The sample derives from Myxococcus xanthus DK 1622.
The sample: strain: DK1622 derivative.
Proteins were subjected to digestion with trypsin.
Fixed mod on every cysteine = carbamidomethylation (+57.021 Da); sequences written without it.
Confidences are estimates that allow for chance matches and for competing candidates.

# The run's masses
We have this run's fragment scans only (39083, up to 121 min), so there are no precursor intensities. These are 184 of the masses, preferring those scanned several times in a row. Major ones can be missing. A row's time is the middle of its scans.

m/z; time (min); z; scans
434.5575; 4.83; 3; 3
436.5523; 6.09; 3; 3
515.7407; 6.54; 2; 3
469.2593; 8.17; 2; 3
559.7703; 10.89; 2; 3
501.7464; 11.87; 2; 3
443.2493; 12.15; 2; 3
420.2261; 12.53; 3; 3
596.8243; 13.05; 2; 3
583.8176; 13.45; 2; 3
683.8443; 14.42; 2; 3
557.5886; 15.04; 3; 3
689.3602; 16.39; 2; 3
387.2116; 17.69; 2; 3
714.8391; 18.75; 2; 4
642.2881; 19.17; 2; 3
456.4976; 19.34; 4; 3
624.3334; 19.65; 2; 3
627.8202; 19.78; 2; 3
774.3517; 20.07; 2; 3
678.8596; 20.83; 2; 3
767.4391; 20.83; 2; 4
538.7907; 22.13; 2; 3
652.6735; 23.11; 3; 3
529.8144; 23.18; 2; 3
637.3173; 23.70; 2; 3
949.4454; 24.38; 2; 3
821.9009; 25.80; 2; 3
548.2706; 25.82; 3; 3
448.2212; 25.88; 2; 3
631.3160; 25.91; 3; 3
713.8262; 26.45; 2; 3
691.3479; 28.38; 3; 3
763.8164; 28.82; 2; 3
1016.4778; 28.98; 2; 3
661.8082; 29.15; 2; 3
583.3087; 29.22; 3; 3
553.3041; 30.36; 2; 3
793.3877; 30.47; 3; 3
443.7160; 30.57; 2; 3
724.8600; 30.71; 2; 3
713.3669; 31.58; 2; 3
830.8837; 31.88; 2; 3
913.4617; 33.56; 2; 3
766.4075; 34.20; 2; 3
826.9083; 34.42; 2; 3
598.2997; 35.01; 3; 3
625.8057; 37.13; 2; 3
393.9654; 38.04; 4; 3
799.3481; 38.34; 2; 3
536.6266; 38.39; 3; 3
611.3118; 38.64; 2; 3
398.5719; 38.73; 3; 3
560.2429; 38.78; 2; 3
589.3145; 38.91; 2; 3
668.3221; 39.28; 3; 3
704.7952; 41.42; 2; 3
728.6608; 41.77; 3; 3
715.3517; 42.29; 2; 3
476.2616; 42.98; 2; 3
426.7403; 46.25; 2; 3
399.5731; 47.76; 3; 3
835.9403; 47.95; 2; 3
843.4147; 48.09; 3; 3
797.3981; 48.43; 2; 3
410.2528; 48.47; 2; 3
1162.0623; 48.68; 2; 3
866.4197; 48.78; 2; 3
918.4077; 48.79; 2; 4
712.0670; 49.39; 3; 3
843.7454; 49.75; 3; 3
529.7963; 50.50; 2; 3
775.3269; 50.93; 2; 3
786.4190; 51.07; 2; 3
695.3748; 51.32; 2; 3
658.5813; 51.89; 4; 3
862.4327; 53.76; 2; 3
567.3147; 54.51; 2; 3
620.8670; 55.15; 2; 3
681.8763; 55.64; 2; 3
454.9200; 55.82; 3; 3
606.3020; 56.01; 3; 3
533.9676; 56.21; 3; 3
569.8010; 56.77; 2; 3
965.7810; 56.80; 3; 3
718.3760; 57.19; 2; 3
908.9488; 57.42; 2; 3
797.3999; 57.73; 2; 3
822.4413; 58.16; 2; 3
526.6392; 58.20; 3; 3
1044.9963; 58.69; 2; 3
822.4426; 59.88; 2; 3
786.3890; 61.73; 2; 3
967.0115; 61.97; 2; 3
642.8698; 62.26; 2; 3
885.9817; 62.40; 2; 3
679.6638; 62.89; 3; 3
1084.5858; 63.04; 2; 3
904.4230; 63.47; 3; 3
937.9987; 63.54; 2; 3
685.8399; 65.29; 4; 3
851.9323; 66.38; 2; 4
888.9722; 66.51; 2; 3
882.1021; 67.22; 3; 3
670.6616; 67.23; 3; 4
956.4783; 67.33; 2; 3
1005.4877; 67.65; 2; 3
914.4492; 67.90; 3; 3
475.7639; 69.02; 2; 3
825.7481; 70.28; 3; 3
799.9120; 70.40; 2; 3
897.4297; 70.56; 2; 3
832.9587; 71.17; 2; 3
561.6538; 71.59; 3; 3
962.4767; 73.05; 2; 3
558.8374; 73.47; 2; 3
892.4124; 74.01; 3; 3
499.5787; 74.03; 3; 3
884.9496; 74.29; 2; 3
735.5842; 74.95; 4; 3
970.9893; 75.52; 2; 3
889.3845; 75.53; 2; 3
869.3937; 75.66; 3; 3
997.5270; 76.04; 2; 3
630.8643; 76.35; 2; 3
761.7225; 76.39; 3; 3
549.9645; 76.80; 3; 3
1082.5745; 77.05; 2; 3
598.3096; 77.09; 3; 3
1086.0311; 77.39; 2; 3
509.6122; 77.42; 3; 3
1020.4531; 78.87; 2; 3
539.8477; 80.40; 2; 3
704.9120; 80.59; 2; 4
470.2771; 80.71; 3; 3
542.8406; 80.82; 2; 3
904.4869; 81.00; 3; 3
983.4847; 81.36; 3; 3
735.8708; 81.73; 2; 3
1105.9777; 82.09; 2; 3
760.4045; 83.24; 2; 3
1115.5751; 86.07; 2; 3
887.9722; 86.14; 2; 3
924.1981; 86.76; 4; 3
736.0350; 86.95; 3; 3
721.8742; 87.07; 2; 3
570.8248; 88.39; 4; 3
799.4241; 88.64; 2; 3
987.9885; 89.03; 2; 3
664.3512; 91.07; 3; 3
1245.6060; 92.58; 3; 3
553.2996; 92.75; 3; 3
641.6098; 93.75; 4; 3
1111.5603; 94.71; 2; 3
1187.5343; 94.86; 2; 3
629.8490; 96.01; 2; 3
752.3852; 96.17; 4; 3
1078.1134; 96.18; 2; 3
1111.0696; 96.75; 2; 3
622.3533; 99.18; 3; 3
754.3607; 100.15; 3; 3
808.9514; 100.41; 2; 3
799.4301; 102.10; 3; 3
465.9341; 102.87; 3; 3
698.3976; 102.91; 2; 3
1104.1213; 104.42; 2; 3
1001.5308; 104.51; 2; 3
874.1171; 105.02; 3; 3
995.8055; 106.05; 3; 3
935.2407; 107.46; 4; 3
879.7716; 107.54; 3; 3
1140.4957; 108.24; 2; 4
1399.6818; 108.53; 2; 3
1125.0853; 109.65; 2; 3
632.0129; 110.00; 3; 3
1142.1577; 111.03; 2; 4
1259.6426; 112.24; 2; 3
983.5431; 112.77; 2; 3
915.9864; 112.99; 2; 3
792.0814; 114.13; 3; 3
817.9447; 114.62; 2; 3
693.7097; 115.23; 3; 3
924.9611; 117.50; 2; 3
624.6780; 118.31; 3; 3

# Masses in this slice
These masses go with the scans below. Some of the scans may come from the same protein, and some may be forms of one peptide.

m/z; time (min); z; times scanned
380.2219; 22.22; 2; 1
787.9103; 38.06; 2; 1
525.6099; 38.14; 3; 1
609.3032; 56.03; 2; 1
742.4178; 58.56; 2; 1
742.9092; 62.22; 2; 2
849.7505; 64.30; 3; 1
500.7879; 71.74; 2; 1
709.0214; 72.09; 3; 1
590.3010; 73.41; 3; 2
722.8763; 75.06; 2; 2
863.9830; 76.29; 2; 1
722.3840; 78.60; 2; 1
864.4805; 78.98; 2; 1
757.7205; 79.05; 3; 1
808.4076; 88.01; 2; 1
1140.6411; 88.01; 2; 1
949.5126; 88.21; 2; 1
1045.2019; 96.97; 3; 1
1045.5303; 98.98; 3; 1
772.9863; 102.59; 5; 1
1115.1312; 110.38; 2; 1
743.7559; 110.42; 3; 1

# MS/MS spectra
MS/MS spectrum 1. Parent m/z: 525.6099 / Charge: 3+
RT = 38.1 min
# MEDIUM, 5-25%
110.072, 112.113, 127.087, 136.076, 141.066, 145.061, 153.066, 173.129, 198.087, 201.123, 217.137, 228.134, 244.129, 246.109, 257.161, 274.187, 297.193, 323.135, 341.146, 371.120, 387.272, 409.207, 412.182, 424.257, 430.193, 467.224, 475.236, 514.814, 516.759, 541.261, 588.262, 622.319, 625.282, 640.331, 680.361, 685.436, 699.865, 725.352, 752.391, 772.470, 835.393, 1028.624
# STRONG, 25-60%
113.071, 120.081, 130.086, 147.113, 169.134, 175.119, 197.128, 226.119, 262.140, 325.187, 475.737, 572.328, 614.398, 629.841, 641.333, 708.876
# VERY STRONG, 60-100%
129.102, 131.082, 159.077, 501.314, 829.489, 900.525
Peak identities: [(131.082, "a2"), (829.489, "y8"), (900.525, "y9"), (159.077, "b2"), (501.314, "y4"), (175.119, "y1"), (629.841, "y12^2+"), (572.328, "y11^2+"), (614.398, "y5"), (708.876, "y14^2+"), (141.066, "b2-H2O"), (198.087, "b3-H2O"), (685.436, "y6"), (514.814, "y10^2+"), (752.391, "y15^2+"), (387.272, "y3"), (274.187, "y2"), (772.470, "y7"), (244.129, "int(DK)"), (1028.624, "y10"), (699.865, "y14-H2O^2+"), (680.361, "y13^2+"), (228.134, "int(LN)"), (430.193, "int(N(deam)DKA)"), (257.161, "y2-NH3"), (246.109, "int(SGT)"), (145.061, "int(SG)")]
Proposed peptides:
1) ASGTN(deam)DKAGSALNLVR | confident, 99%
Protein: L-glutamate gamma-semialdehyde dehydrogenase (pruA, Q1CZZ5)

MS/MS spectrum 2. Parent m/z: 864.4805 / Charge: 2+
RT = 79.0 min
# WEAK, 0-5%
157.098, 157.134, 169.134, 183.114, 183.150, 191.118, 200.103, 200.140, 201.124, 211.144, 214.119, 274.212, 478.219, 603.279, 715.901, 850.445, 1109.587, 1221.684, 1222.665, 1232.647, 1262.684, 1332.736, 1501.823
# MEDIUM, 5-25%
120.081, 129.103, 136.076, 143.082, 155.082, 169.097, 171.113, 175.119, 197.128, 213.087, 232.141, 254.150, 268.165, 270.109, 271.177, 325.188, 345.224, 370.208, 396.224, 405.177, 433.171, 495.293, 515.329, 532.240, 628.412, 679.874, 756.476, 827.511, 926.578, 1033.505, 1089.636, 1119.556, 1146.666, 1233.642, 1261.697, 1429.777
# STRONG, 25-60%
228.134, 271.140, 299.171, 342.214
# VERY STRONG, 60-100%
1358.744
Peak identities: [(1358.744, "y13"), (299.171, "b4"), (228.134, "b3"), (342.214, "a5"), (827.511, "y8"), (1146.666, "y11"), (679.874, "y13^2+"), (271.177, "a4"), (370.208, "b5"), (926.578, "y9"), (136.076, "Y immonium"), (129.103, "int(GV-CO)"), (232.141, "y2"), (515.329, "y5"), (175.119, "y1"), (1429.777, "y14"), (345.224, "y3"), (213.087, "int(PN(deam))"), (1261.697, "y12"), (628.412, "y6"), (270.109, "int(PN(deam)G)"), (433.171, "int(PN(deam)GY)"), (169.097, "int(AP)"), (171.113, "int(VA)"), (756.476, "y7"), (1089.636, "y10"), (532.240, "int(PN(deam)GYV)"), (143.082, "int(AA)"), (200.140, "a3"), (200.103, "int(AQ)"), (603.279, "int(PN(deam)GYVA)"), (157.098, "int(GV)")]
Proposed peptides:
1) AGVAAPN(deam)GYVAQLGIIGR | confident, 99%
Protein: Lipoprotein (MXAN_4747, Q1D364)

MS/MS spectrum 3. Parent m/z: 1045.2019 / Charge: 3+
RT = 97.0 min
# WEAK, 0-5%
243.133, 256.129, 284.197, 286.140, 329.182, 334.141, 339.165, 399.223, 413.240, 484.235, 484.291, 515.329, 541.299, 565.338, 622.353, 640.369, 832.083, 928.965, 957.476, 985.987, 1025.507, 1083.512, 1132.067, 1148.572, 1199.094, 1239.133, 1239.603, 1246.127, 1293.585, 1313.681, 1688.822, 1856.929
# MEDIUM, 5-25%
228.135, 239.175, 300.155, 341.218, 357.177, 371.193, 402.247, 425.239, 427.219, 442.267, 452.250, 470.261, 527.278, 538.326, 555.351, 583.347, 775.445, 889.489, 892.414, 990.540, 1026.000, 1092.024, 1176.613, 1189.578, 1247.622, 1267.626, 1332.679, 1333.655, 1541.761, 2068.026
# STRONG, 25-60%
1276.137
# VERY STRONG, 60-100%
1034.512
Peak identities: [(1034.512, "y19^2+"), (1276.137, "y24^2+"), (300.155, "int(GEL)"), (1247.622, "y23^2+"), (775.445, "y6"), (470.261, "b5"), (357.177, "b4"), (1026.000, "y19-NH3^2+"), (2068.026, "y19"), (1092.024, "y20^2+"), (1541.761, "y13"), (990.540, "y8"), (1176.613, "y9"), (583.347, "b6"), (427.219, "int(PTLD)"), (889.489, "y7"), (442.267, "a5"), (228.135, "b3"), (1332.679, "y25^2+"), (555.351, "a6"), (1267.626, "y24-NH3^2+"), (402.247, "y3"), (341.218, "int(LNI)"), (452.250, "b5-H2O"), (928.965, "y16^2+"), (640.369, "b7"), (1856.929, "y16"), (1313.681, "y10"), (1688.822, "y14"), (985.987, "y18^2+"), (1025.507, "y19-H2O^2+"), (286.140, "int(VGE)"), (243.133, "int(EL)"), (957.476, "y17^2+"), (329.182, "a4"), (339.165, "b4-H2O"), (256.129, "int(GPT)"), (413.240, "int(GELL)"), (399.223, "int(VGEL)"), (1148.572, "y21^2+"), (1199.094, "y22^2+"), (1083.512, "y20-NH3^2+"), (565.338, "b6-H2O"), (622.353, "b7-H2O"), (515.329, "y4"), (284.197, "int(LLG)")]
Proposed peptides:
1) AVGELLGPTLDPGGPAFGGNHWTNPYLNIR | confident, 99%
Protein: Lipoprotein (MXAN_4747, Q1D364)

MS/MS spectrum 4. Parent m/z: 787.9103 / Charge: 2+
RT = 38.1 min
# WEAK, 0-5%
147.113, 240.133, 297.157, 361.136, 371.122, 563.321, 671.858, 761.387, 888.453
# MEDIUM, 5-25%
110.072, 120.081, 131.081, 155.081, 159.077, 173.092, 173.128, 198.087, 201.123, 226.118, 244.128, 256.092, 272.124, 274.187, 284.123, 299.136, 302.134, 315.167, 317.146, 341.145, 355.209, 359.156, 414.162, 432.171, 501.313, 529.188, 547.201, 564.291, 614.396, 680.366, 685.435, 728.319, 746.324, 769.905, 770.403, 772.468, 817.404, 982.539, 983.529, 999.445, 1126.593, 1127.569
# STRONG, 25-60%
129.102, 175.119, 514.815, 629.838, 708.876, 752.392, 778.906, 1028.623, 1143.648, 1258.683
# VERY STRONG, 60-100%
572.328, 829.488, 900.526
The same neutral mass as scan 1, in a different charge state and at about the same time. Shared peaks include that scan's y9, y10, y10^2+, y11^2+, y12^2+, y13^2+, y14^2+ and y15^2+.
Peak identities: [(829.488, "y8"), (900.526, "y9"), (572.328, "y11^2+"), (778.906, "precursor-H2O^2+"), (175.119, "y1"), (629.838, "y12^2+"), (1028.623, "y10"), (1143.648, "y11"), (708.876, "y14^2+"), (1258.683, "y12"), (514.815, "y10^2+"), (752.392, "y15^2+"), (159.077, "b2"), (432.171, "b5"), (685.435, "y6"), (244.128, "int(DK)"), (317.146, "b4"), (772.468, "y7"), (680.366, "y13^2+"), (198.087, "b3-H2O"), (299.136, "b4-H2O"), (614.396, "y5"), (501.313, "y4"), (414.162, "b5-H2O"), (274.187, "y2"), (728.319, "b8-H2O"), (529.188, "b6-H2O"), (131.081, "a2"), (547.201, "b6"), (359.156, "int(N(deam)DK)"), (315.167, "int(DKA)"), (671.858, "y13-NH3^2+"), (563.321, "y11-H2O^2+"), (361.136, "int(SGTN(deam))")]
Proposed peptides:
1) ASGTN(deam)DKAGSALNLVR | confident, 99%
Protein: L-glutamate gamma-semialdehyde dehydrogenase (pruA, Q1CZZ5)

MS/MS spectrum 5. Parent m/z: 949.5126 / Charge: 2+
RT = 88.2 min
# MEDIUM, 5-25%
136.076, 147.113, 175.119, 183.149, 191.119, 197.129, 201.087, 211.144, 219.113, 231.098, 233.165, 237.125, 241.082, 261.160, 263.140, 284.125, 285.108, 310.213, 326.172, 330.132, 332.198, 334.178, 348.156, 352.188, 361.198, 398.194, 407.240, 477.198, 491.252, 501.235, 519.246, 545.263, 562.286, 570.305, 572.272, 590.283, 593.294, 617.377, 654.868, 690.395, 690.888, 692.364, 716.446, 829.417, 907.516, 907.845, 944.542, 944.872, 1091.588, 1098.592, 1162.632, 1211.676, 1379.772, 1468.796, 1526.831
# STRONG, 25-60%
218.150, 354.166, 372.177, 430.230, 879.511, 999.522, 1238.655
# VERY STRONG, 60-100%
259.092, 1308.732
Peak identities: [(1308.732, "y12"), (259.092, "b2"), (372.177, "b3"), (430.230, "y4"), (354.166, "b3-H2O"), (218.150, "y2"), (999.522, "y9"), (654.868, "y12^2+"), (1379.772, "y13"), (829.417, "y7"), (593.294, "y5"), (1098.592, "y10"), (231.098, "a2"), (617.377, "int(PLVGLH)"), (1526.831, "y14"), (261.160, "int(IF)"), (241.082, "b2-H2O"), (211.144, "int(PL)"), (501.235, "b4-H2O"), (407.240, "int(VGLH)"), (219.113, "int(FA)"), (519.246, "b4"), (147.113, "y1"), (183.149, "int(PL-CO)"), (690.395, "y13^2+"), (263.140, "int(VY)"), (562.286, "a5"), (692.364, "y6"), (233.165, "int(IF-CO)"), (590.283, "b5"), (1211.676, "y11"), (310.213, "int(PLV)"), (491.252, "a4"), (191.119, "int(FA-CO)"), (1468.796, "b13"), (332.198, "int(IFA)"), (572.272, "b5-H2O"), (284.125, "int(PDA)"), (136.076, "Y immonium")]
Proposed peptides:
1) EEIFAPLVGLHVYPDAK | probable, 90%
Protein: L-glutamate gamma-semialdehyde dehydrogenase (pruA, Q1CZZ5)

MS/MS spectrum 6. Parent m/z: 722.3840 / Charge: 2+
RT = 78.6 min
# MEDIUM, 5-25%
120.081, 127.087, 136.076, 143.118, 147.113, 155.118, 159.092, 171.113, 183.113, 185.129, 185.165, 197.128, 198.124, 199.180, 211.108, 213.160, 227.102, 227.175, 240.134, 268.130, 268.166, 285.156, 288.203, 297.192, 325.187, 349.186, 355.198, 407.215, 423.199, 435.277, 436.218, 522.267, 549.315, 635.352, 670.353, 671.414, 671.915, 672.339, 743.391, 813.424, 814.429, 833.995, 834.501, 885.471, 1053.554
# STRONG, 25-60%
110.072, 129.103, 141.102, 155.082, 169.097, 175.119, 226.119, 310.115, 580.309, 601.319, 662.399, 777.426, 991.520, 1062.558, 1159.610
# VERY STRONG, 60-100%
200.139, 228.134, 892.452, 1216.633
Peak identities: [(200.139, "a2"), (892.452, "y7"), (228.134, "b2"), (1216.633, "y11"), (1159.610, "y10"), (175.119, "y1"), (226.119, "int(GPA)"), (991.520, "y8"), (169.097, "int(PA)"), (662.399, "y5"), (155.082, "int(GP)"), (580.309, "y10^2+"), (1062.558, "y9"), (777.426, "y6"), (141.102, "int(PA-CO)"), (211.108, "b2-NH3"), (127.087, "int(GP-CO)"), (285.156, "b3"), (549.315, "y4"), (120.081, "F immonium"), (268.130, "b3-NH3"), (325.187, "int(GPAV)"), (268.166, "int(LGP)"), (288.203, "y2"), (143.118, "int(LG-CO)"), (171.113, "int(LG)"), (436.218, "b5-NH3")]
Proposed peptides:
1) NLGPAVDDLNFIR | confident, 99%
Protein: Lipoprotein (MXAN_4747, Q1D364)

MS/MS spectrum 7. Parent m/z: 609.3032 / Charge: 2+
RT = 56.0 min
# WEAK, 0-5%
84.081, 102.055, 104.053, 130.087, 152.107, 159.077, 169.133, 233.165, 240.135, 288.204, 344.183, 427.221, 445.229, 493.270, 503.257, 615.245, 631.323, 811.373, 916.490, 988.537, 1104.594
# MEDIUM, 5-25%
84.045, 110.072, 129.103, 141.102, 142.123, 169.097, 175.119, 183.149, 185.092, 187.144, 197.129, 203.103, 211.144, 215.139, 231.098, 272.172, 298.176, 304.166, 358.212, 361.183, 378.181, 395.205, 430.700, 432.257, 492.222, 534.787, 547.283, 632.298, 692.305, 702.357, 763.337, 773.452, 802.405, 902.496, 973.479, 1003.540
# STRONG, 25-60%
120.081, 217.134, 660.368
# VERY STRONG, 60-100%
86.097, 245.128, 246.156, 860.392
Peak identities: [(86.097, "L/I immonium"), (246.156, "y2"), (860.392, "y8"), (245.128, "b2"), (217.134, "a2"), (120.081, "F immonium"), (430.700, "y8^2+"), (175.119, "y1"), (183.149, "int(PI-CO)"), (169.097, "int(PA)"), (763.337, "y7"), (973.479, "y9"), (358.212, "b3"), (692.305, "y6"), (141.102, "int(PA-CO)"), (211.144, "int(PI)"), (84.045, "E-H2O immonium"), (361.183, "y3"), (492.222, "y4"), (615.245, "int(PAAEMN(deam))"), (102.055, "E immonium"), (240.135, "int(PAA)"), (104.053, "M immonium")]
Proposed peptides:
1) FPIPAAEMN(deam)AR | confident, 99%
Protein: Lipoprotein (MXAN_4747, Q1D364)

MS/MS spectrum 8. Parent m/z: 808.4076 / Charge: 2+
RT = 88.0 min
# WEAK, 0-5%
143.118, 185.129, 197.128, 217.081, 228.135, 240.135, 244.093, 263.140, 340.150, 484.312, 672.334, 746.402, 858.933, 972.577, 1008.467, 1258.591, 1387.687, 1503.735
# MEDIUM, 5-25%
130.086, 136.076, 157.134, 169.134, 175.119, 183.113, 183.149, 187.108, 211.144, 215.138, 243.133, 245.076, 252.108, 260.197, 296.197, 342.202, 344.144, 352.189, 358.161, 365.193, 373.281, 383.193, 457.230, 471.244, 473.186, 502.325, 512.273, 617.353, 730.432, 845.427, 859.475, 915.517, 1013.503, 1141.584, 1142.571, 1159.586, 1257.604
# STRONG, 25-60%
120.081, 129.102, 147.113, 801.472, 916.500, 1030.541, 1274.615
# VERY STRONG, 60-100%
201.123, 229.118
Peak identities: [(229.118, "b2"), (201.123, "a2"), (1030.541, "y9"), (1274.615, "y11"), (801.472, "y7"), (916.500, "y8"), (147.113, "y1"), (129.102, "y1-H2O"), (245.076, "int(DE)"), (730.432, "y6"), (502.325, "y4"), (358.161, "int(IDE)"), (1159.586, "y10"), (617.353, "y5"), (457.230, "b4"), (260.197, "y2"), (344.144, "int(DID)"), (130.086, "y1-NH3"), (473.186, "int(DIDE)"), (1141.584, "y10-H2O"), (373.281, "y3"), (157.134, "int(AL-CO)"), (342.202, "b3"), (471.244, "int(LDEL)"), (215.138, "int(EL-CO)"), (243.133, "int(EL)"), (1387.687, "y12"), (217.081, "int(DE-CO)"), (244.093, "int(EN)"), (185.129, "int(AL)"), (340.150, "int(IDE-H2O)"), (484.312, "y4-H2O")]
Proposed peptides:
1) LDIDENN(deam)ALDELLK | probable, 90%
2) LDIDEN(deam)NALDELLK | unlikely, 10%
Too few site-determining ions to place the modification firmly.
Protein: Lipoprotein (MXAN_4747, Q1D364)

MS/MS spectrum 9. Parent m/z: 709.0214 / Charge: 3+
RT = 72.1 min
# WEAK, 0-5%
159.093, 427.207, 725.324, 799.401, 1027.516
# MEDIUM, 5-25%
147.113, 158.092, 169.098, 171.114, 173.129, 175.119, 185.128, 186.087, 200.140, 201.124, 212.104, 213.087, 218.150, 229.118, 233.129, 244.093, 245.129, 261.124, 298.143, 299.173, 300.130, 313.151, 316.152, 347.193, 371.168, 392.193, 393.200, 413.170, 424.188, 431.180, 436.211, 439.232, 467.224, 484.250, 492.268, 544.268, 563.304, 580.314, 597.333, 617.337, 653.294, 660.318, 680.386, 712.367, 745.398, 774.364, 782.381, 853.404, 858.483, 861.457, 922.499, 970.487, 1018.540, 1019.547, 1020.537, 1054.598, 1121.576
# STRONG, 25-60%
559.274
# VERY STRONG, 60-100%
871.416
Peak identities: [(871.416, "y8"), (559.274, "y5"), (436.211, "y8^2+"), (371.168, "b4"), (244.093, "int(DQ)"), (186.087, "b2"), (484.250, "b5"), (774.364, "y7"), (660.318, "y6"), (147.113, "y1"), (212.104, "int(PN)"), (201.124, "int(SL)"), (597.333, "b6"), (853.404, "y8-H2O"), (313.151, "int(PNT)"), (970.487, "y9"), (431.180, "int(DSLD)"), (158.092, "a2"), (173.129, "int(SL-CO)"), (467.224, "b5-NH3"), (229.118, "int(LD)"), (185.128, "int(AL)"), (298.143, "int(LDS-H2O)"), (580.314, "b6-NH3"), (413.170, "int(PDAE)"), (347.193, "y3"), (299.173, "int(NAL)"), (300.130, "b3"), (439.232, "int(QVPN)"), (316.152, "int(LDS)"), (712.367, "b7"), (213.087, "int(PD)"), (1027.516, "b10"), (799.401, "b8"), (427.207, "y8-H2O^2+")]
Proposed peptides:
1) NANALLDSLDQVPNTPDAEK | confident, 98%
Protein: Lipoprotein (MXAN_4747, Q1D364)

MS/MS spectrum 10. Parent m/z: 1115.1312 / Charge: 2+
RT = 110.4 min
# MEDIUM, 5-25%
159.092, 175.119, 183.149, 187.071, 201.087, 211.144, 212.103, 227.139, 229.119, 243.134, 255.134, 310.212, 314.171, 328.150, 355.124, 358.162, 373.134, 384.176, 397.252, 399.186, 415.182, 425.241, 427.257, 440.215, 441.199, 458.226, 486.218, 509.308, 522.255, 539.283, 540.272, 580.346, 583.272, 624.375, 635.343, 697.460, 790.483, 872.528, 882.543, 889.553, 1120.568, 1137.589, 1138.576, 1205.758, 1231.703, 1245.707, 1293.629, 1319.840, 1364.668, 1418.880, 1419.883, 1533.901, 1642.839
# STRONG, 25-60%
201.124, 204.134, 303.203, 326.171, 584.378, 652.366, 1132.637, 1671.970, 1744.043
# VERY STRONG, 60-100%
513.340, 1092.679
Peak identities: [(1092.679, "y11"), (513.340, "y5"), (326.171, "int(PID)"), (1744.043, "y17"), (652.366, "int(PIDVNL)"), (201.124, "a2"), (584.378, "y6"), (303.203, "y3"), (204.134, "y2"), (415.182, "b4"), (183.149, "int(PI-CO)"), (211.144, "int(PI)"), (486.218, "b5"), (882.543, "y9"), (539.283, "int(PIDVN)"), (229.119, "b2"), (458.226, "a5"), (580.346, "int(PIGQLA)"), (425.241, "int(PIDV)"), (1533.901, "y15"), (1205.758, "y12"), (1137.589, "b11"), (697.460, "y7"), (1419.883, "y14 isotope"), (1418.880, "y14"), (872.528, "y17^2+"), (358.162, "b3"), (310.212, "int(PIV)"), (509.308, "int(PIGQL)"), (583.272, "b6"), (243.134, "int(IE)"), (187.071, "int(EG)")]
Proposed peptides:
1) DIEGAPIDVNLPIGQLAPIVGK | confident, 99%
Protein: Lipoprotein (MXAN_4747, Q1D364)

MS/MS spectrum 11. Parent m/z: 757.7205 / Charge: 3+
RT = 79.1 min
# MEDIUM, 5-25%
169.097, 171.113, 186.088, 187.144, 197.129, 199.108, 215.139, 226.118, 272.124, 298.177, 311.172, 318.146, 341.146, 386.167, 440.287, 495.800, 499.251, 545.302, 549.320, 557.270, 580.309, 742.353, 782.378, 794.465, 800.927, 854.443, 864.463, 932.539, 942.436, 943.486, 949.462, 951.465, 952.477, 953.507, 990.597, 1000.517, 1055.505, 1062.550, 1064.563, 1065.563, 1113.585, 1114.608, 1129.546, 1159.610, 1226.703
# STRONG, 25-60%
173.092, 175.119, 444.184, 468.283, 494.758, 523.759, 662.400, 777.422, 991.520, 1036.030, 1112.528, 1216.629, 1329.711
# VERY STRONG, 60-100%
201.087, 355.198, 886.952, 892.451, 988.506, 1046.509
Against scan 6, this peptide measures about 827.39 Da heavier. Recurring here: that scan's y5, y6, y7, y8, y9, y10, y10^2+ and y11. Shifted by that mass: scan 6's b2 to 1055.505 (b10 here), b3 to 1112.528 (b11 here).
Peak identities: [(201.087, "b2"), (892.451, "y7"), (886.952, "y16^2+"), (173.092, "a2"), (991.520, "y8"), (175.119, "y1"), (662.400, "y5"), (777.422, "y6"), (1036.030, "y19^2+"), (1329.711, "y12"), (444.184, "int(GDRN(deam))"), (1112.528, "b11"), (1216.629, "y11"), (1000.517, "y18^2+"), (386.167, "b4"), (1062.550, "y9"), (226.118, "int(GPA)"), (943.486, "y17^2+"), (1055.505, "b10"), (186.088, "int(AN)"), (272.124, "b3"), (499.251, "b5"), (580.309, "y10^2+"), (1159.610, "y10"), (549.320, "y4"), (169.097, "int(PA)"), (800.927, "y14^2+"), (171.113, "int(IG)"), (942.436, "b9")]
Proposed peptides:
1) AEANIGDRN(deam)LGPAVDDLNFIR | confident, 98%
Protein: Lipoprotein (MXAN_4747, Q1D364)

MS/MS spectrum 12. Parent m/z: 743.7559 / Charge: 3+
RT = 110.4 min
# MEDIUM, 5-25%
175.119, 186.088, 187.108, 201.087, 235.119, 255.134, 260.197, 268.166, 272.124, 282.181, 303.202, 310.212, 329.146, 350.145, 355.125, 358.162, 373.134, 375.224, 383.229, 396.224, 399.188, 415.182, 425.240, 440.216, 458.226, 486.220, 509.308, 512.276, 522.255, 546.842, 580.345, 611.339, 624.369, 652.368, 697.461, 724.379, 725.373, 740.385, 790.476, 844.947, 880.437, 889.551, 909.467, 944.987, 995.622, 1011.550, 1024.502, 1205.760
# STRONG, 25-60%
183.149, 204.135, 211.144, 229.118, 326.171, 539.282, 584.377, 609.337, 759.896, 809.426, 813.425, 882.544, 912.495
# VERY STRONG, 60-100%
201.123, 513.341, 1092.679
The same neutral mass as scan 10, in a different charge state and at about the same time. The peaks in common include scan 10's y2, y3, y5, y6, y7, y9, y11 and y12.
Peak identities: [(201.123, "a2"), (1092.679, "y11"), (513.341, "y5"), (326.171, "int(PID)"), (229.118, "b2"), (882.544, "y9"), (584.377, "y6"), (539.282, "int(PIDVN)"), (204.135, "y2"), (652.368, "int(PIDVNL)"), (303.202, "y3"), (486.220, "b5"), (546.842, "y11^2+"), (697.461, "y7"), (415.182, "b4"), (458.226, "a5"), (425.240, "int(PIDV)"), (580.345, "int(PIGQLA)"), (396.224, "int(PIGQ)"), (358.162, "b3"), (995.622, "y10"), (268.166, "int(PIG)"), (282.181, "int(API)"), (329.146, "int(DVN)"), (310.212, "int(PIV)"), (1024.502, "b10"), (509.308, "int(PIGQL)"), (187.108, "y2-NH3"), (1205.760, "y12")]
Proposed peptides:
1) DIEGAPIDVNLPIGQLAPIVGK | confident, 99%
Protein: Lipoprotein (MXAN_4747, Q1D364)

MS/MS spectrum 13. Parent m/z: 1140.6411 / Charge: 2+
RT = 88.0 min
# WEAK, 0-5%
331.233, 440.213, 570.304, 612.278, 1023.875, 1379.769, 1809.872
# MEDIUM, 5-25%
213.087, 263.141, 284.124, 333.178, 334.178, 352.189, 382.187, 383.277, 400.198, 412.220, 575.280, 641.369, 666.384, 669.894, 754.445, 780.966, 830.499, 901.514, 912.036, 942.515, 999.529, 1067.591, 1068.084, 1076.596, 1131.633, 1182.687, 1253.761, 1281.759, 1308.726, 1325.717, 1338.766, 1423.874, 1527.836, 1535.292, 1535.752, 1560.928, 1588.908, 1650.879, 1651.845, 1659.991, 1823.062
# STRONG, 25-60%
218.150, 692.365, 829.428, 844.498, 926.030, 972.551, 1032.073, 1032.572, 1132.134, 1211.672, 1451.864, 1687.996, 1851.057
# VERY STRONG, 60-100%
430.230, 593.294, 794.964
Compared with scan 5, the neutral mass is about 382.26 Da heavier. The peaks in common include that scan's y4, y5, y6, y7, y9, y11, y12 and y13. Shifted by that mass: scan 5's b3 to 754.445 (b6 here), b4 to 901.514 (b7 here), b5 to 972.551 (b8 here), b13 to 1851.057 (b16 here).
Peak identities: [(430.230, "y4"), (593.294, "y5"), (794.964, "b14^2+"), (1032.572, "b18^2+ isotope"), (1451.864, "b13"), (844.498, "b15^2+"), (926.030, "b16^2+"), (972.551, "b8"), (1687.996, "b15"), (1851.057, "b16"), (1032.073, "b18^2+"), (1211.672, "y11"), (218.150, "y2"), (1132.134, "precursor-NH3^2+"), (829.428, "y7"), (692.365, "y6"), (263.141, "int(VY)"), (1308.726, "y12"), (1659.991, "a15"), (1281.759, "b11"), (901.514, "b7"), (1131.633, "precursor-H2O^2+"), (999.529, "y9"), (1423.874, "a13"), (641.369, "b5"), (1068.084, "b19^2+ isotope"), (575.280, "y5-H2O"), (1823.062, "a16"), (1182.687, "b10"), (942.515, "y8"), (284.124, "int(PDA)"), (1253.761, "a11"), (213.087, "int(PD)"), (1067.591, "b19^2+"), (412.220, "y4-H2O"), (333.178, "y3"), (400.198, "int(HVY)"), (754.445, "b6"), (383.277, "b3"), (669.894, "b12^2+"), (1379.769, "y13")]
Proposed peptides:
1) ILREEIFAPLVGLHVYPDAK | confident, 99%
Protein: L-glutamate gamma-semialdehyde dehydrogenase (pruA, Q1CZZ5)

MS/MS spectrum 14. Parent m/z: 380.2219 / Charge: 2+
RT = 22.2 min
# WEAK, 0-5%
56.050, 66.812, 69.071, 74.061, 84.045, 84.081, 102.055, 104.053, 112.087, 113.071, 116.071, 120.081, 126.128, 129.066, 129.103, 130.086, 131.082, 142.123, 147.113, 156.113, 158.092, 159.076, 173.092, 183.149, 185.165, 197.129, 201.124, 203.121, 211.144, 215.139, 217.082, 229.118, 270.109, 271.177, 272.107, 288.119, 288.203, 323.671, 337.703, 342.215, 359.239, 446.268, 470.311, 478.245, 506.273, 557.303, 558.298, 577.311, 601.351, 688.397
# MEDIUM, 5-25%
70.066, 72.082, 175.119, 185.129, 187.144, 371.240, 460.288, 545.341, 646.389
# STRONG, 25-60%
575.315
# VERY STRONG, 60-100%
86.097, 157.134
Peak identities: [(86.097, "L/I immonium"), (157.134, "a2"), (575.315, "y5"), (175.119, "y1"), (460.288, "y4"), (185.129, "b2"), (557.303, "y5-H2O"), (271.177, "y2-NH3"), (270.109, "int(DTA-H2O)"), (158.092, "y1-NH3"), (359.239, "y3"), (74.061, "T immonium"), (288.119, "int(DTA)"), (288.203, "y2"), (201.124, "int(ID-CO)"), (229.118, "int(ID)"), (112.087, "R-NH3 immonium"), (688.397, "y6"), (173.092, "int(TA)"), (342.215, "y3-NH3"), (217.082, "int(DT)")]
Proposed peptides:
1) AIDTALR | confident, 98%
Protein: L-glutamate gamma-semialdehyde dehydrogenase (pruA, Q1CZZ5)

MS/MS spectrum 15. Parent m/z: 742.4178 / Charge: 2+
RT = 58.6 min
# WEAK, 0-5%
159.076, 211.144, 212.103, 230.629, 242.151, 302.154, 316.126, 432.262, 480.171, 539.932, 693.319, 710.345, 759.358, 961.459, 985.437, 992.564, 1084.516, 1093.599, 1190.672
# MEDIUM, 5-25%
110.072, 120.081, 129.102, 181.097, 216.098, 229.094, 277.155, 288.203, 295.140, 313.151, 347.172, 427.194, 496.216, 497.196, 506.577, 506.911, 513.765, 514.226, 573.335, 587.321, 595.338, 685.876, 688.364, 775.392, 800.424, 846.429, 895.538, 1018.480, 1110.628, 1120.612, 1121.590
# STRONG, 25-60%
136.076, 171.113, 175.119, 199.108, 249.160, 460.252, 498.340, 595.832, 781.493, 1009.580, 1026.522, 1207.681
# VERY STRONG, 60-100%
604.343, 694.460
Peak identities: [(604.343, "y11^2+"), (694.460, "y6"), (1207.681, "y11"), (249.160, "a2"), (498.340, "y4"), (136.076, "Y immonium"), (1009.580, "y9"), (781.493, "y7"), (175.119, "y1"), (595.832, "y11-NH3^2+"), (171.113, "int(PT-CO)"), (199.108, "int(PT)"), (895.538, "y8"), (1110.628, "y10"), (514.226, "int(PTNNS)"), (685.876, "y12^2+"), (277.155, "b2"), (595.338, "y11-H2O^2+"), (313.151, "int(PTN)"), (427.194, "int(PTNN)"), (295.140, "int(PTN-H2O)"), (288.203, "y2"), (216.098, "int(TN)"), (181.097, "int(PT-H2O)"), (229.094, "int(NN)"), (211.144, "int(PI)"), (316.126, "int(NNS)"), (1093.599, "y10-NH3")]
Proposed peptides:
1) IYPTNNSPVPIIR | confident, 99%
Protein: Lipoprotein (MXAN_4747, Q1D364)
Likely interfering peptide: ADKYTLQHPDHPNVFALGDASDLPTSR/4 at m/z 742.12, with y4 460.252, y5 573.335, y6 688.364, y7 775.392, y8 846.429, y9 961.459, y10 1018.480

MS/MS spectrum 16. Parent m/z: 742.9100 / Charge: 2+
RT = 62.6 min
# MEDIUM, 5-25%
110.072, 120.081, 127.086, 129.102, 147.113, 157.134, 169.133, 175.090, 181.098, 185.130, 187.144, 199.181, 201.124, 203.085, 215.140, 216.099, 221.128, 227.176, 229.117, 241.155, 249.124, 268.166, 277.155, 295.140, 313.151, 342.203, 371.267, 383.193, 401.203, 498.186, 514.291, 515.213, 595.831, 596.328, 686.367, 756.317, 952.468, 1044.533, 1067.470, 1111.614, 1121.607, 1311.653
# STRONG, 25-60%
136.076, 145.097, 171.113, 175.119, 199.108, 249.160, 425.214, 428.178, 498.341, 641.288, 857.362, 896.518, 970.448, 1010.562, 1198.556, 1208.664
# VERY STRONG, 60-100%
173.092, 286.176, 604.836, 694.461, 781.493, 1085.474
Compared with scan 15, the neutral mass is about 0.98 Da heavier. Shared peaks include that scan's b2, y1, y4, y6 and y7. Shifted by that mass, divided by the ion's charge: scan 15's y8 to 896.518, y9 to 1010.562, y10 to 1111.614, y11 to 1208.664, y11^2+ to 604.836.
Peak identities: [(781.493, "y7"), (694.461, "y6"), (604.836, "y11^2+"), (136.076, "Y immonium"), (249.160, "a2"), (175.119, "y1"), (1010.562, "y9"), (970.448, "b9-NH3"), (498.341, "y4"), (1208.664, "y11"), (428.178, "int(PTNN(deam))"), (896.518, "y8"), (1111.614, "y10"), (277.155, "b2"), (596.328, "y11-NH3^2+"), (595.831, "y11-H2O^2+"), (313.151, "int(PTN)"), (295.140, "int(PTN-H2O)"), (515.213, "int(PTNN(deam)S)"), (686.367, "y12^2+")]
Proposed peptides:
1) IYPTNN(deam)SPVPIIR | confident, 98%
Protein: Lipoprotein (MXAN_4747, Q1D364)

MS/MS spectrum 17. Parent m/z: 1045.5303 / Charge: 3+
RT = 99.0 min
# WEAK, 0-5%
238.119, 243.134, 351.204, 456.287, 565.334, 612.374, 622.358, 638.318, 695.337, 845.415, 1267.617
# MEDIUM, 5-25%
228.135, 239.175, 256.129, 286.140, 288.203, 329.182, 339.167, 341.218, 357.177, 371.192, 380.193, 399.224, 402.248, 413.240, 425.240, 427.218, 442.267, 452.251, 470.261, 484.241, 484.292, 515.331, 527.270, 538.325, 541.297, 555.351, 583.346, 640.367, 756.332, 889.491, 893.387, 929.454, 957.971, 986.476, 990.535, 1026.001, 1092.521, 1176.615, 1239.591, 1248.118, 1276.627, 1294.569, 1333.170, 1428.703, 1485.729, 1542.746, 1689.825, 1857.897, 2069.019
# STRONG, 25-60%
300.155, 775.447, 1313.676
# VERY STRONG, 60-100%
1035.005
Against scan 3, this peptide measures about 0.99 Da heavier. The peaks in common include that scan's b7, y3, y4, y6, y7, y8, y9 and y10. Shifted by that mass, divided by the ion's charge: that scan's y13 to 1542.746, y14 to 1689.825, y16 to 1857.897, y16^2+ to 929.454, y17^2+ to 957.971.
Peak identities: [(1035.005, "y19^2+"), (1313.676, "y10"), (300.155, "int(GEL)"), (775.447, "y6"), (1276.627, "y24^2+"), (357.177, "b4"), (470.261, "b5"), (1176.615, "y9"), (990.535, "y8"), (1542.746, "y13"), (1248.118, "y23^2+"), (442.267, "a5"), (427.218, "int(PTLD)"), (1026.001, "y19-H2O^2+"), (889.491, "y7"), (2069.019, "y19"), (555.351, "a6"), (228.135, "b3"), (402.248, "y3"), (583.346, "b6"), (1239.591, "y23-NH3^2+"), (1092.521, "y20^2+"), (286.140, "int(VGE)"), (1428.703, "y11"), (929.454, "y16^2+"), (1857.897, "y16"), (329.182, "a4"), (413.240, "int(GELL)"), (640.367, "b7"), (399.224, "int(VGEL)"), (1689.825, "y14"), (380.193, "int(PGGPA)"), (515.331, "y4"), (452.251, "b5-H2O"), (1333.170, "y25^2+"), (341.218, "int(LNI)"), (339.167, "b4-H2O"), (256.129, "int(GPT)"), (986.476, "y18^2+"), (957.971, "y17^2+"), (1485.729, "y12"), (288.203, "y2"), (565.334, "b6-H2O"), (238.119, "int(GPT-H2O)"), (243.134, "int(EL)"), (1267.617, "y24-H2O^2+"), (845.415, "y14^2+"), (622.358, "b7-H2O"), (612.374, "a7")]
Proposed peptides:
1) AVGELLGPTLDPGGPAFGGN(deam)HWTNPYLNIR | confident, 99%
Protein: Lipoprotein (MXAN_4747, Q1D364)

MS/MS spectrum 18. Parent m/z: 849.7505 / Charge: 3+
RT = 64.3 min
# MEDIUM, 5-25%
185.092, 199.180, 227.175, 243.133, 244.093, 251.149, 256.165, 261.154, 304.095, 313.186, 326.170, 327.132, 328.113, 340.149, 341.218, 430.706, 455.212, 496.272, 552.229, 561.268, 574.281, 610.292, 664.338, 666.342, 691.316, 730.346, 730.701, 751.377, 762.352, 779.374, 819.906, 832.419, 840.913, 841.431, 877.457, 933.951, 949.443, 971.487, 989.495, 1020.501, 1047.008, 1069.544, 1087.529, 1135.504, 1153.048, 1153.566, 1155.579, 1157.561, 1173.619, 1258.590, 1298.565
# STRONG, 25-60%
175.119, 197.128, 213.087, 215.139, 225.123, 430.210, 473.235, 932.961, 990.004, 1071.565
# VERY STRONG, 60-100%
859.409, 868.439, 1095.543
Peak identities: [(859.409, "y8"), (868.439, "y15^2+"), (1095.543, "y19^2+"), (215.139, "a2"), (213.087, "int(DP)"), (430.210, "y8^2+"), (932.961, "y16^2+"), (990.004, "y17^2+ isotope"), (175.119, "y1"), (225.123, "b2-H2O"), (243.133, "b2"), (989.495, "y17^2+"), (779.374, "b13-H2O^2+"), (1069.544, "y10"), (455.212, "b4"), (1153.048, "y20^2+"), (328.113, "int(DPD)"), (326.170, "int(LDP)"), (340.149, "b3-H2O"), (691.316, "y6"), (1047.008, "y18^2+"), (762.352, "y7"), (552.229, "b5-H2O"), (1020.501, "b18-NH3^2+"), (185.092, "int(DP-CO)"), (751.377, "y13^2+"), (819.906, "y14^2+")]
Proposed peptides:
1) ELDPDIEPHERFPIPAAEMNAR | confident, 99%
Protein: Lipoprotein (MXAN_4747, Q1D364)

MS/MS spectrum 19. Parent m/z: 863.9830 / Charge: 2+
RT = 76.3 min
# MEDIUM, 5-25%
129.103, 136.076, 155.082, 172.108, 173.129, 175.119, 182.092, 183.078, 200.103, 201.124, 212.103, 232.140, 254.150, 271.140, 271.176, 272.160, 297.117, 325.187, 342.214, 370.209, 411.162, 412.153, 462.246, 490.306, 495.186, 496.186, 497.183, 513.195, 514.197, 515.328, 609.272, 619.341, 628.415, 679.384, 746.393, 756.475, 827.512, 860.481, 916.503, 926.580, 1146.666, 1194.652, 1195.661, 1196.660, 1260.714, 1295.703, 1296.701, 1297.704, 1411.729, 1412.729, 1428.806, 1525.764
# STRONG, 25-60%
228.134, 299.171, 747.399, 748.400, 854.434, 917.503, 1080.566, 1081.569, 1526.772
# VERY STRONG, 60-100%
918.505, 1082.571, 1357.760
Compared with scan 2, this peptide measures about 1.00 Da lighter. The peaks in common include that scan's y1, y2, y5, y6, y7, y8, y9 and y11. Shifted by that mass, divided by the ion's charge: scan 2's y12 to 1260.714, y13 to 1357.760, y13^2+ to 679.384, y14 to 1428.806.
Peak identities: [(1357.760, "y13"), (299.171, "b4"), (228.134, "b3"), (175.119, "y1"), (342.214, "a5"), (827.512, "y8"), (926.580, "y9"), (679.384, "y13^2+"), (1146.666, "y11"), (271.176, "a4"), (515.328, "y5"), (370.209, "b5"), (1428.806, "y14"), (136.076, "Y immonium"), (232.140, "y2"), (1260.714, "y12"), (628.415, "y6"), (756.475, "y7")]
Proposed peptides:
1) AGVAAPNGYVAQLGIIGR | confident, 99%
Protein: Lipoprotein (MXAN_4747, Q1D364)

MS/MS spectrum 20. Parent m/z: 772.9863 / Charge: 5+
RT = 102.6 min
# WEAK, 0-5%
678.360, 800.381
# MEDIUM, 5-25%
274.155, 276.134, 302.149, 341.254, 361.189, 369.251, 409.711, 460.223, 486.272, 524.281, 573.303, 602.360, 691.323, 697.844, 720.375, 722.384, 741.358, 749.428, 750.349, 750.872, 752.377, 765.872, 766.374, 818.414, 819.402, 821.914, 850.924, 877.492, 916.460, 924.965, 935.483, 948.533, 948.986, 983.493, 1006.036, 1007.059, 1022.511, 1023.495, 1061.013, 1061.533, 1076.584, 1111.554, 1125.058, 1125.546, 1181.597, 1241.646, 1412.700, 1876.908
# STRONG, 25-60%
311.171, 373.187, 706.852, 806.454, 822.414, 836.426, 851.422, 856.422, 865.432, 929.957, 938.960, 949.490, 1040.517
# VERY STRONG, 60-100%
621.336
Peak identities: [(621.336, "y5"), (373.187, "int(PFQ)"), (929.957, "b19-H2O^2+"), (856.422, "b18-H2O^2+"), (836.426, "y7"), (938.960, "b19^2+"), (706.852, "y13^2+"), (1040.517, "y9"), (311.171, "y5^2+"), (865.432, "b18^2+"), (822.414, "b17^2+ isotope"), (722.384, "y6"), (821.914, "b17^2+"), (1125.058, "b22^2+"), (697.844, "y13-H2O^2+"), (1111.554, "y10"), (573.303, "int(PFQLS)"), (302.149, "int(PGF)"), (1023.495, "y9-NH3"), (818.414, "y7-H2O"), (1412.700, "y13"), (819.402, "y7-NH3"), (524.281, "y4"), (1181.597, "b23^2+"), (341.254, "a4"), (369.251, "b4"), (983.493, "y8"), (276.134, "int(FQ)"), (1061.013, "b21^2+"), (741.358, "y14-H2O^2+"), (486.272, "int(PFQL)"), (409.711, "y7-H2O^2+"), (460.223, "int(FNTP)"), (1022.511, "y9-H2O"), (1876.908, "b19")]
Proposed peptides:
1) IAALLDEGHAHLGSAGESFPFQLSPGFAGFNTPTTFR | probable, 90%
Protein: Lipoprotein (MXAN_4747, Q1D364)

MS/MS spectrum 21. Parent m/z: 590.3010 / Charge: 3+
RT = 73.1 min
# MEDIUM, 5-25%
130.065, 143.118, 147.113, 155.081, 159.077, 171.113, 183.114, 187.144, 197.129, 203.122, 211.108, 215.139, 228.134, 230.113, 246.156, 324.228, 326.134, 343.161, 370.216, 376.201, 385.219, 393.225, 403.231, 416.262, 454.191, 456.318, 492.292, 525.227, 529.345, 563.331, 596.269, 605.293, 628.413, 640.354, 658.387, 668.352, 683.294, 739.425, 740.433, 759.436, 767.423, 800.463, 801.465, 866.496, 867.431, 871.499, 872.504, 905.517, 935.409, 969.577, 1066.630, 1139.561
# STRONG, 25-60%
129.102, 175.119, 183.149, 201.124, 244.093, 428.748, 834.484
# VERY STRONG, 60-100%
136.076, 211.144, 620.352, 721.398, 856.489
Peak identities: [(620.352, "y6"), (721.398, "y7"), (136.076, "Y immonium"), (175.119, "y1"), (201.124, "a2"), (834.484, "y8"), (563.331, "y5"), (393.225, "y3"), (492.292, "y4"), (525.227, "b5-H2O"), (230.113, "int(AAS)"), (228.134, "int(GAV)"), (905.517, "y9"), (454.191, "b4-H2O"), (326.134, "b3-H2O"), (683.294, "b7-H2O"), (376.201, "y3-NH3"), (343.161, "int(VDQ)"), (211.108, "b2-H2O"), (596.269, "b6-H2O"), (246.156, "y2"), (935.409, "b9")]
Proposed peptides:
1) EVDQAASYALTGAVFAR | confident, 99%
Protein: L-glutamate gamma-semialdehyde dehydrogenase (pruA, Q1CZZ5)
Likely interfering peptide: IPLPTLEAVAR/2 at m/z 590.36, with b2 211.144, b3 324.228, y4 416.262, y6 658.387, y7 759.436, y8 856.489, y9 969.577, y10 1066.630

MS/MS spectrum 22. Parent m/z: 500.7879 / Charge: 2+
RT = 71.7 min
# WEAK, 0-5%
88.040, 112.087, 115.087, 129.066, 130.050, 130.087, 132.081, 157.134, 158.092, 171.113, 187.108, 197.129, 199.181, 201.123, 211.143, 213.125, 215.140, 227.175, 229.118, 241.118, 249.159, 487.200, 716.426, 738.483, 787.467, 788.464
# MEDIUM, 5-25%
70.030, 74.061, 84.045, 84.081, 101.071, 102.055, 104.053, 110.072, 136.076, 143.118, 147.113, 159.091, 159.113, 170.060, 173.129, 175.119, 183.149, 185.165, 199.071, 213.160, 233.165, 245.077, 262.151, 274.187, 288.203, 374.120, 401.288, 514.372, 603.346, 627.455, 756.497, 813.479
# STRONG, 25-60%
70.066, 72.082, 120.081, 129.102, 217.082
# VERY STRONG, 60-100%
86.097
Peak identities: [(86.097, "L/I immonium"), (217.082, "a2"), (245.077, "b2"), (175.119, "y1"), (102.055, "E immonium"), (756.497, "y6"), (627.455, "y5"), (401.288, "y3"), (514.372, "y4"), (84.045, "E-H2O immonium"), (374.120, "b3"), (288.203, "y2"), (112.087, "R-NH3 immonium"), (158.092, "y1-NH3"), (88.040, "a1"), (738.483, "y6-H2O"), (487.200, "b4")]
Proposed peptides:
1) N(deam)EELILLR | confident, 98%
Protein: Lipoprotein (MXAN_4747, Q1D364)

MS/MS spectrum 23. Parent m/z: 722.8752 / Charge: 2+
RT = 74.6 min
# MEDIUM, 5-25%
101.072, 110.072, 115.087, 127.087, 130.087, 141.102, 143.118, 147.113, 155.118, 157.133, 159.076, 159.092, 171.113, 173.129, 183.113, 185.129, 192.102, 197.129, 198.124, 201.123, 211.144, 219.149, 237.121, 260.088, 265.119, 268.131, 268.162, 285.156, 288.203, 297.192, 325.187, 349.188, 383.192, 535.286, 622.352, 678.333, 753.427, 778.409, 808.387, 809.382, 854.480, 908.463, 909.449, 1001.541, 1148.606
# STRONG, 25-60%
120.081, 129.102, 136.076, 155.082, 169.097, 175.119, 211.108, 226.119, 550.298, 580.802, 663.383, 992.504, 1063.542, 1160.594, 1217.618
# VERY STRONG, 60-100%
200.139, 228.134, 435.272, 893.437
Against scan 6, the neutral mass is about 0.98 Da heavier. Shared peaks include scan 6's b2, b3, y1 and y2. Moved by the same mass: scan 6's y4 to 550.298, y5 to 663.383, y6 to 778.409, y7 to 893.437, y8 to 992.504.
Peak identities: [(200.139, "a2"), (228.134, "b2"), (435.272, "y3"), (893.437, "y7"), (1217.618, "y11"), (226.119, "int(GPA)"), (992.504, "y8"), (663.383, "y5"), (1160.594, "y10"), (175.119, "y1"), (1063.542, "y9"), (169.097, "int(PA)"), (155.082, "int(GP)"), (550.298, "y4"), (120.081, "F immonium"), (211.108, "b2-NH3"), (580.802, "y10^2+"), (778.409, "y6"), (141.102, "int(PA-CO)"), (127.087, "int(GP-CO)"), (285.156, "b3"), (143.118, "int(LG-CO)"), (268.131, "b3-NH3"), (171.113, "int(LG)"), (288.203, "y2"), (325.187, "int(GPAV)"), (383.192, "int(PAVD)"), (535.286, "b6-NH3")]
Proposed peptides:
1) NLGPAVDDLN(deam)FIR | confident, 99%
Protein: Lipoprotein (MXAN_4747, Q1D364)

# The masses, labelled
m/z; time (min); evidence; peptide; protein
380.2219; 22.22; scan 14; AIDTALR; pruA
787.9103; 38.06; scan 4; ASGTN(deam)DKAGSALNLVR; pruA
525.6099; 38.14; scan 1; ASGTN(deam)DKAGSALNLVR; pruA
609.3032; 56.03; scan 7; FPIPAAEMN(deam)AR; Lipoprotein (Q1D364)
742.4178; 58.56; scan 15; IYPTNNSPVPIIR; Lipoprotein (Q1D364)
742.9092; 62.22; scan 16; IYPTNN(deam)SPVPIIR; Lipoprotein (Q1D364)
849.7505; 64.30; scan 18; ELDPDIEPHERFPIPAAEMNAR; Lipoprotein (Q1D364)
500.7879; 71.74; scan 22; N(deam)EELILLR; Lipoprotein (Q1D364)
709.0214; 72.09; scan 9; NANALLDSLDQVPNTPDAEK; Lipoprotein (Q1D364)
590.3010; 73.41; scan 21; EVDQAASYALTGAVFAR; pruA
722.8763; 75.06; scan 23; NLGPAVDDLN(deam)FIR; Lipoprotein (Q1D364)
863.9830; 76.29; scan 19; AGVAAPNGYVAQLGIIGR; Lipoprotein (Q1D364)
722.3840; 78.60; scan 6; NLGPAVDDLNFIR; Lipoprotein (Q1D364)
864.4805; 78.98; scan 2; AGVAAPN(deam)GYVAQLGIIGR; Lipoprotein (Q1D364)
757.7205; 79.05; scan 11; AEANIGDRN(deam)LGPAVDDLNFIR; Lipoprotein (Q1D364)
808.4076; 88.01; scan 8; LDIDENN(deam)ALDELLK (site uncertain); Lipoprotein (Q1D364)
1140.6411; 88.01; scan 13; ILREEIFAPLVGLHVYPDAK; pruA
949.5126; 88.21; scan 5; EEIFAPLVGLHVYPDAK; pruA
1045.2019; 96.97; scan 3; AVGELLGPTLDPGGPAFGGNHWTNPYLNIR; Lipoprotein (Q1D364)
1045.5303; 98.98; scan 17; AVGELLGPTLDPGGPAFGGN(deam)HWTNPYLNIR; Lipoprotein (Q1D364)
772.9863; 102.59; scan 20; IAALLDEGHAHLGSAGESFPFQLSPGFAGFNTPTTFR; Lipoprotein (Q1D364)
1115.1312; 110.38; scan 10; DIEGAPIDVNLPIGQLAPIVGK; Lipoprotein (Q1D364)
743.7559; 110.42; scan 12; DIEGAPIDVNLPIGQLAPIVGK; Lipoprotein (Q1D364)

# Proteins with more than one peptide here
- Scans 1, 4, 5, 13, 14 and 21: 5 peptides of L-glutamate gamma-semialdehyde dehydrogenase (pruA, Q1CZZ5). These scans cover residues 423-442, 449-465, 469-475 and 505-520 of its 551 residues.
- Scans 2, 3, 6, 7, 8, 9, 10, 11, 12, 15, 16, 17, 18, 19, 20, 22 and 23: 12 peptides of Lipoprotein (MXAN_4747, Q1D364). These scans cover residues 60-77, 89-138, 161-182, 189-225, 332-373, 383-396 and 425-446 of its 447 residues.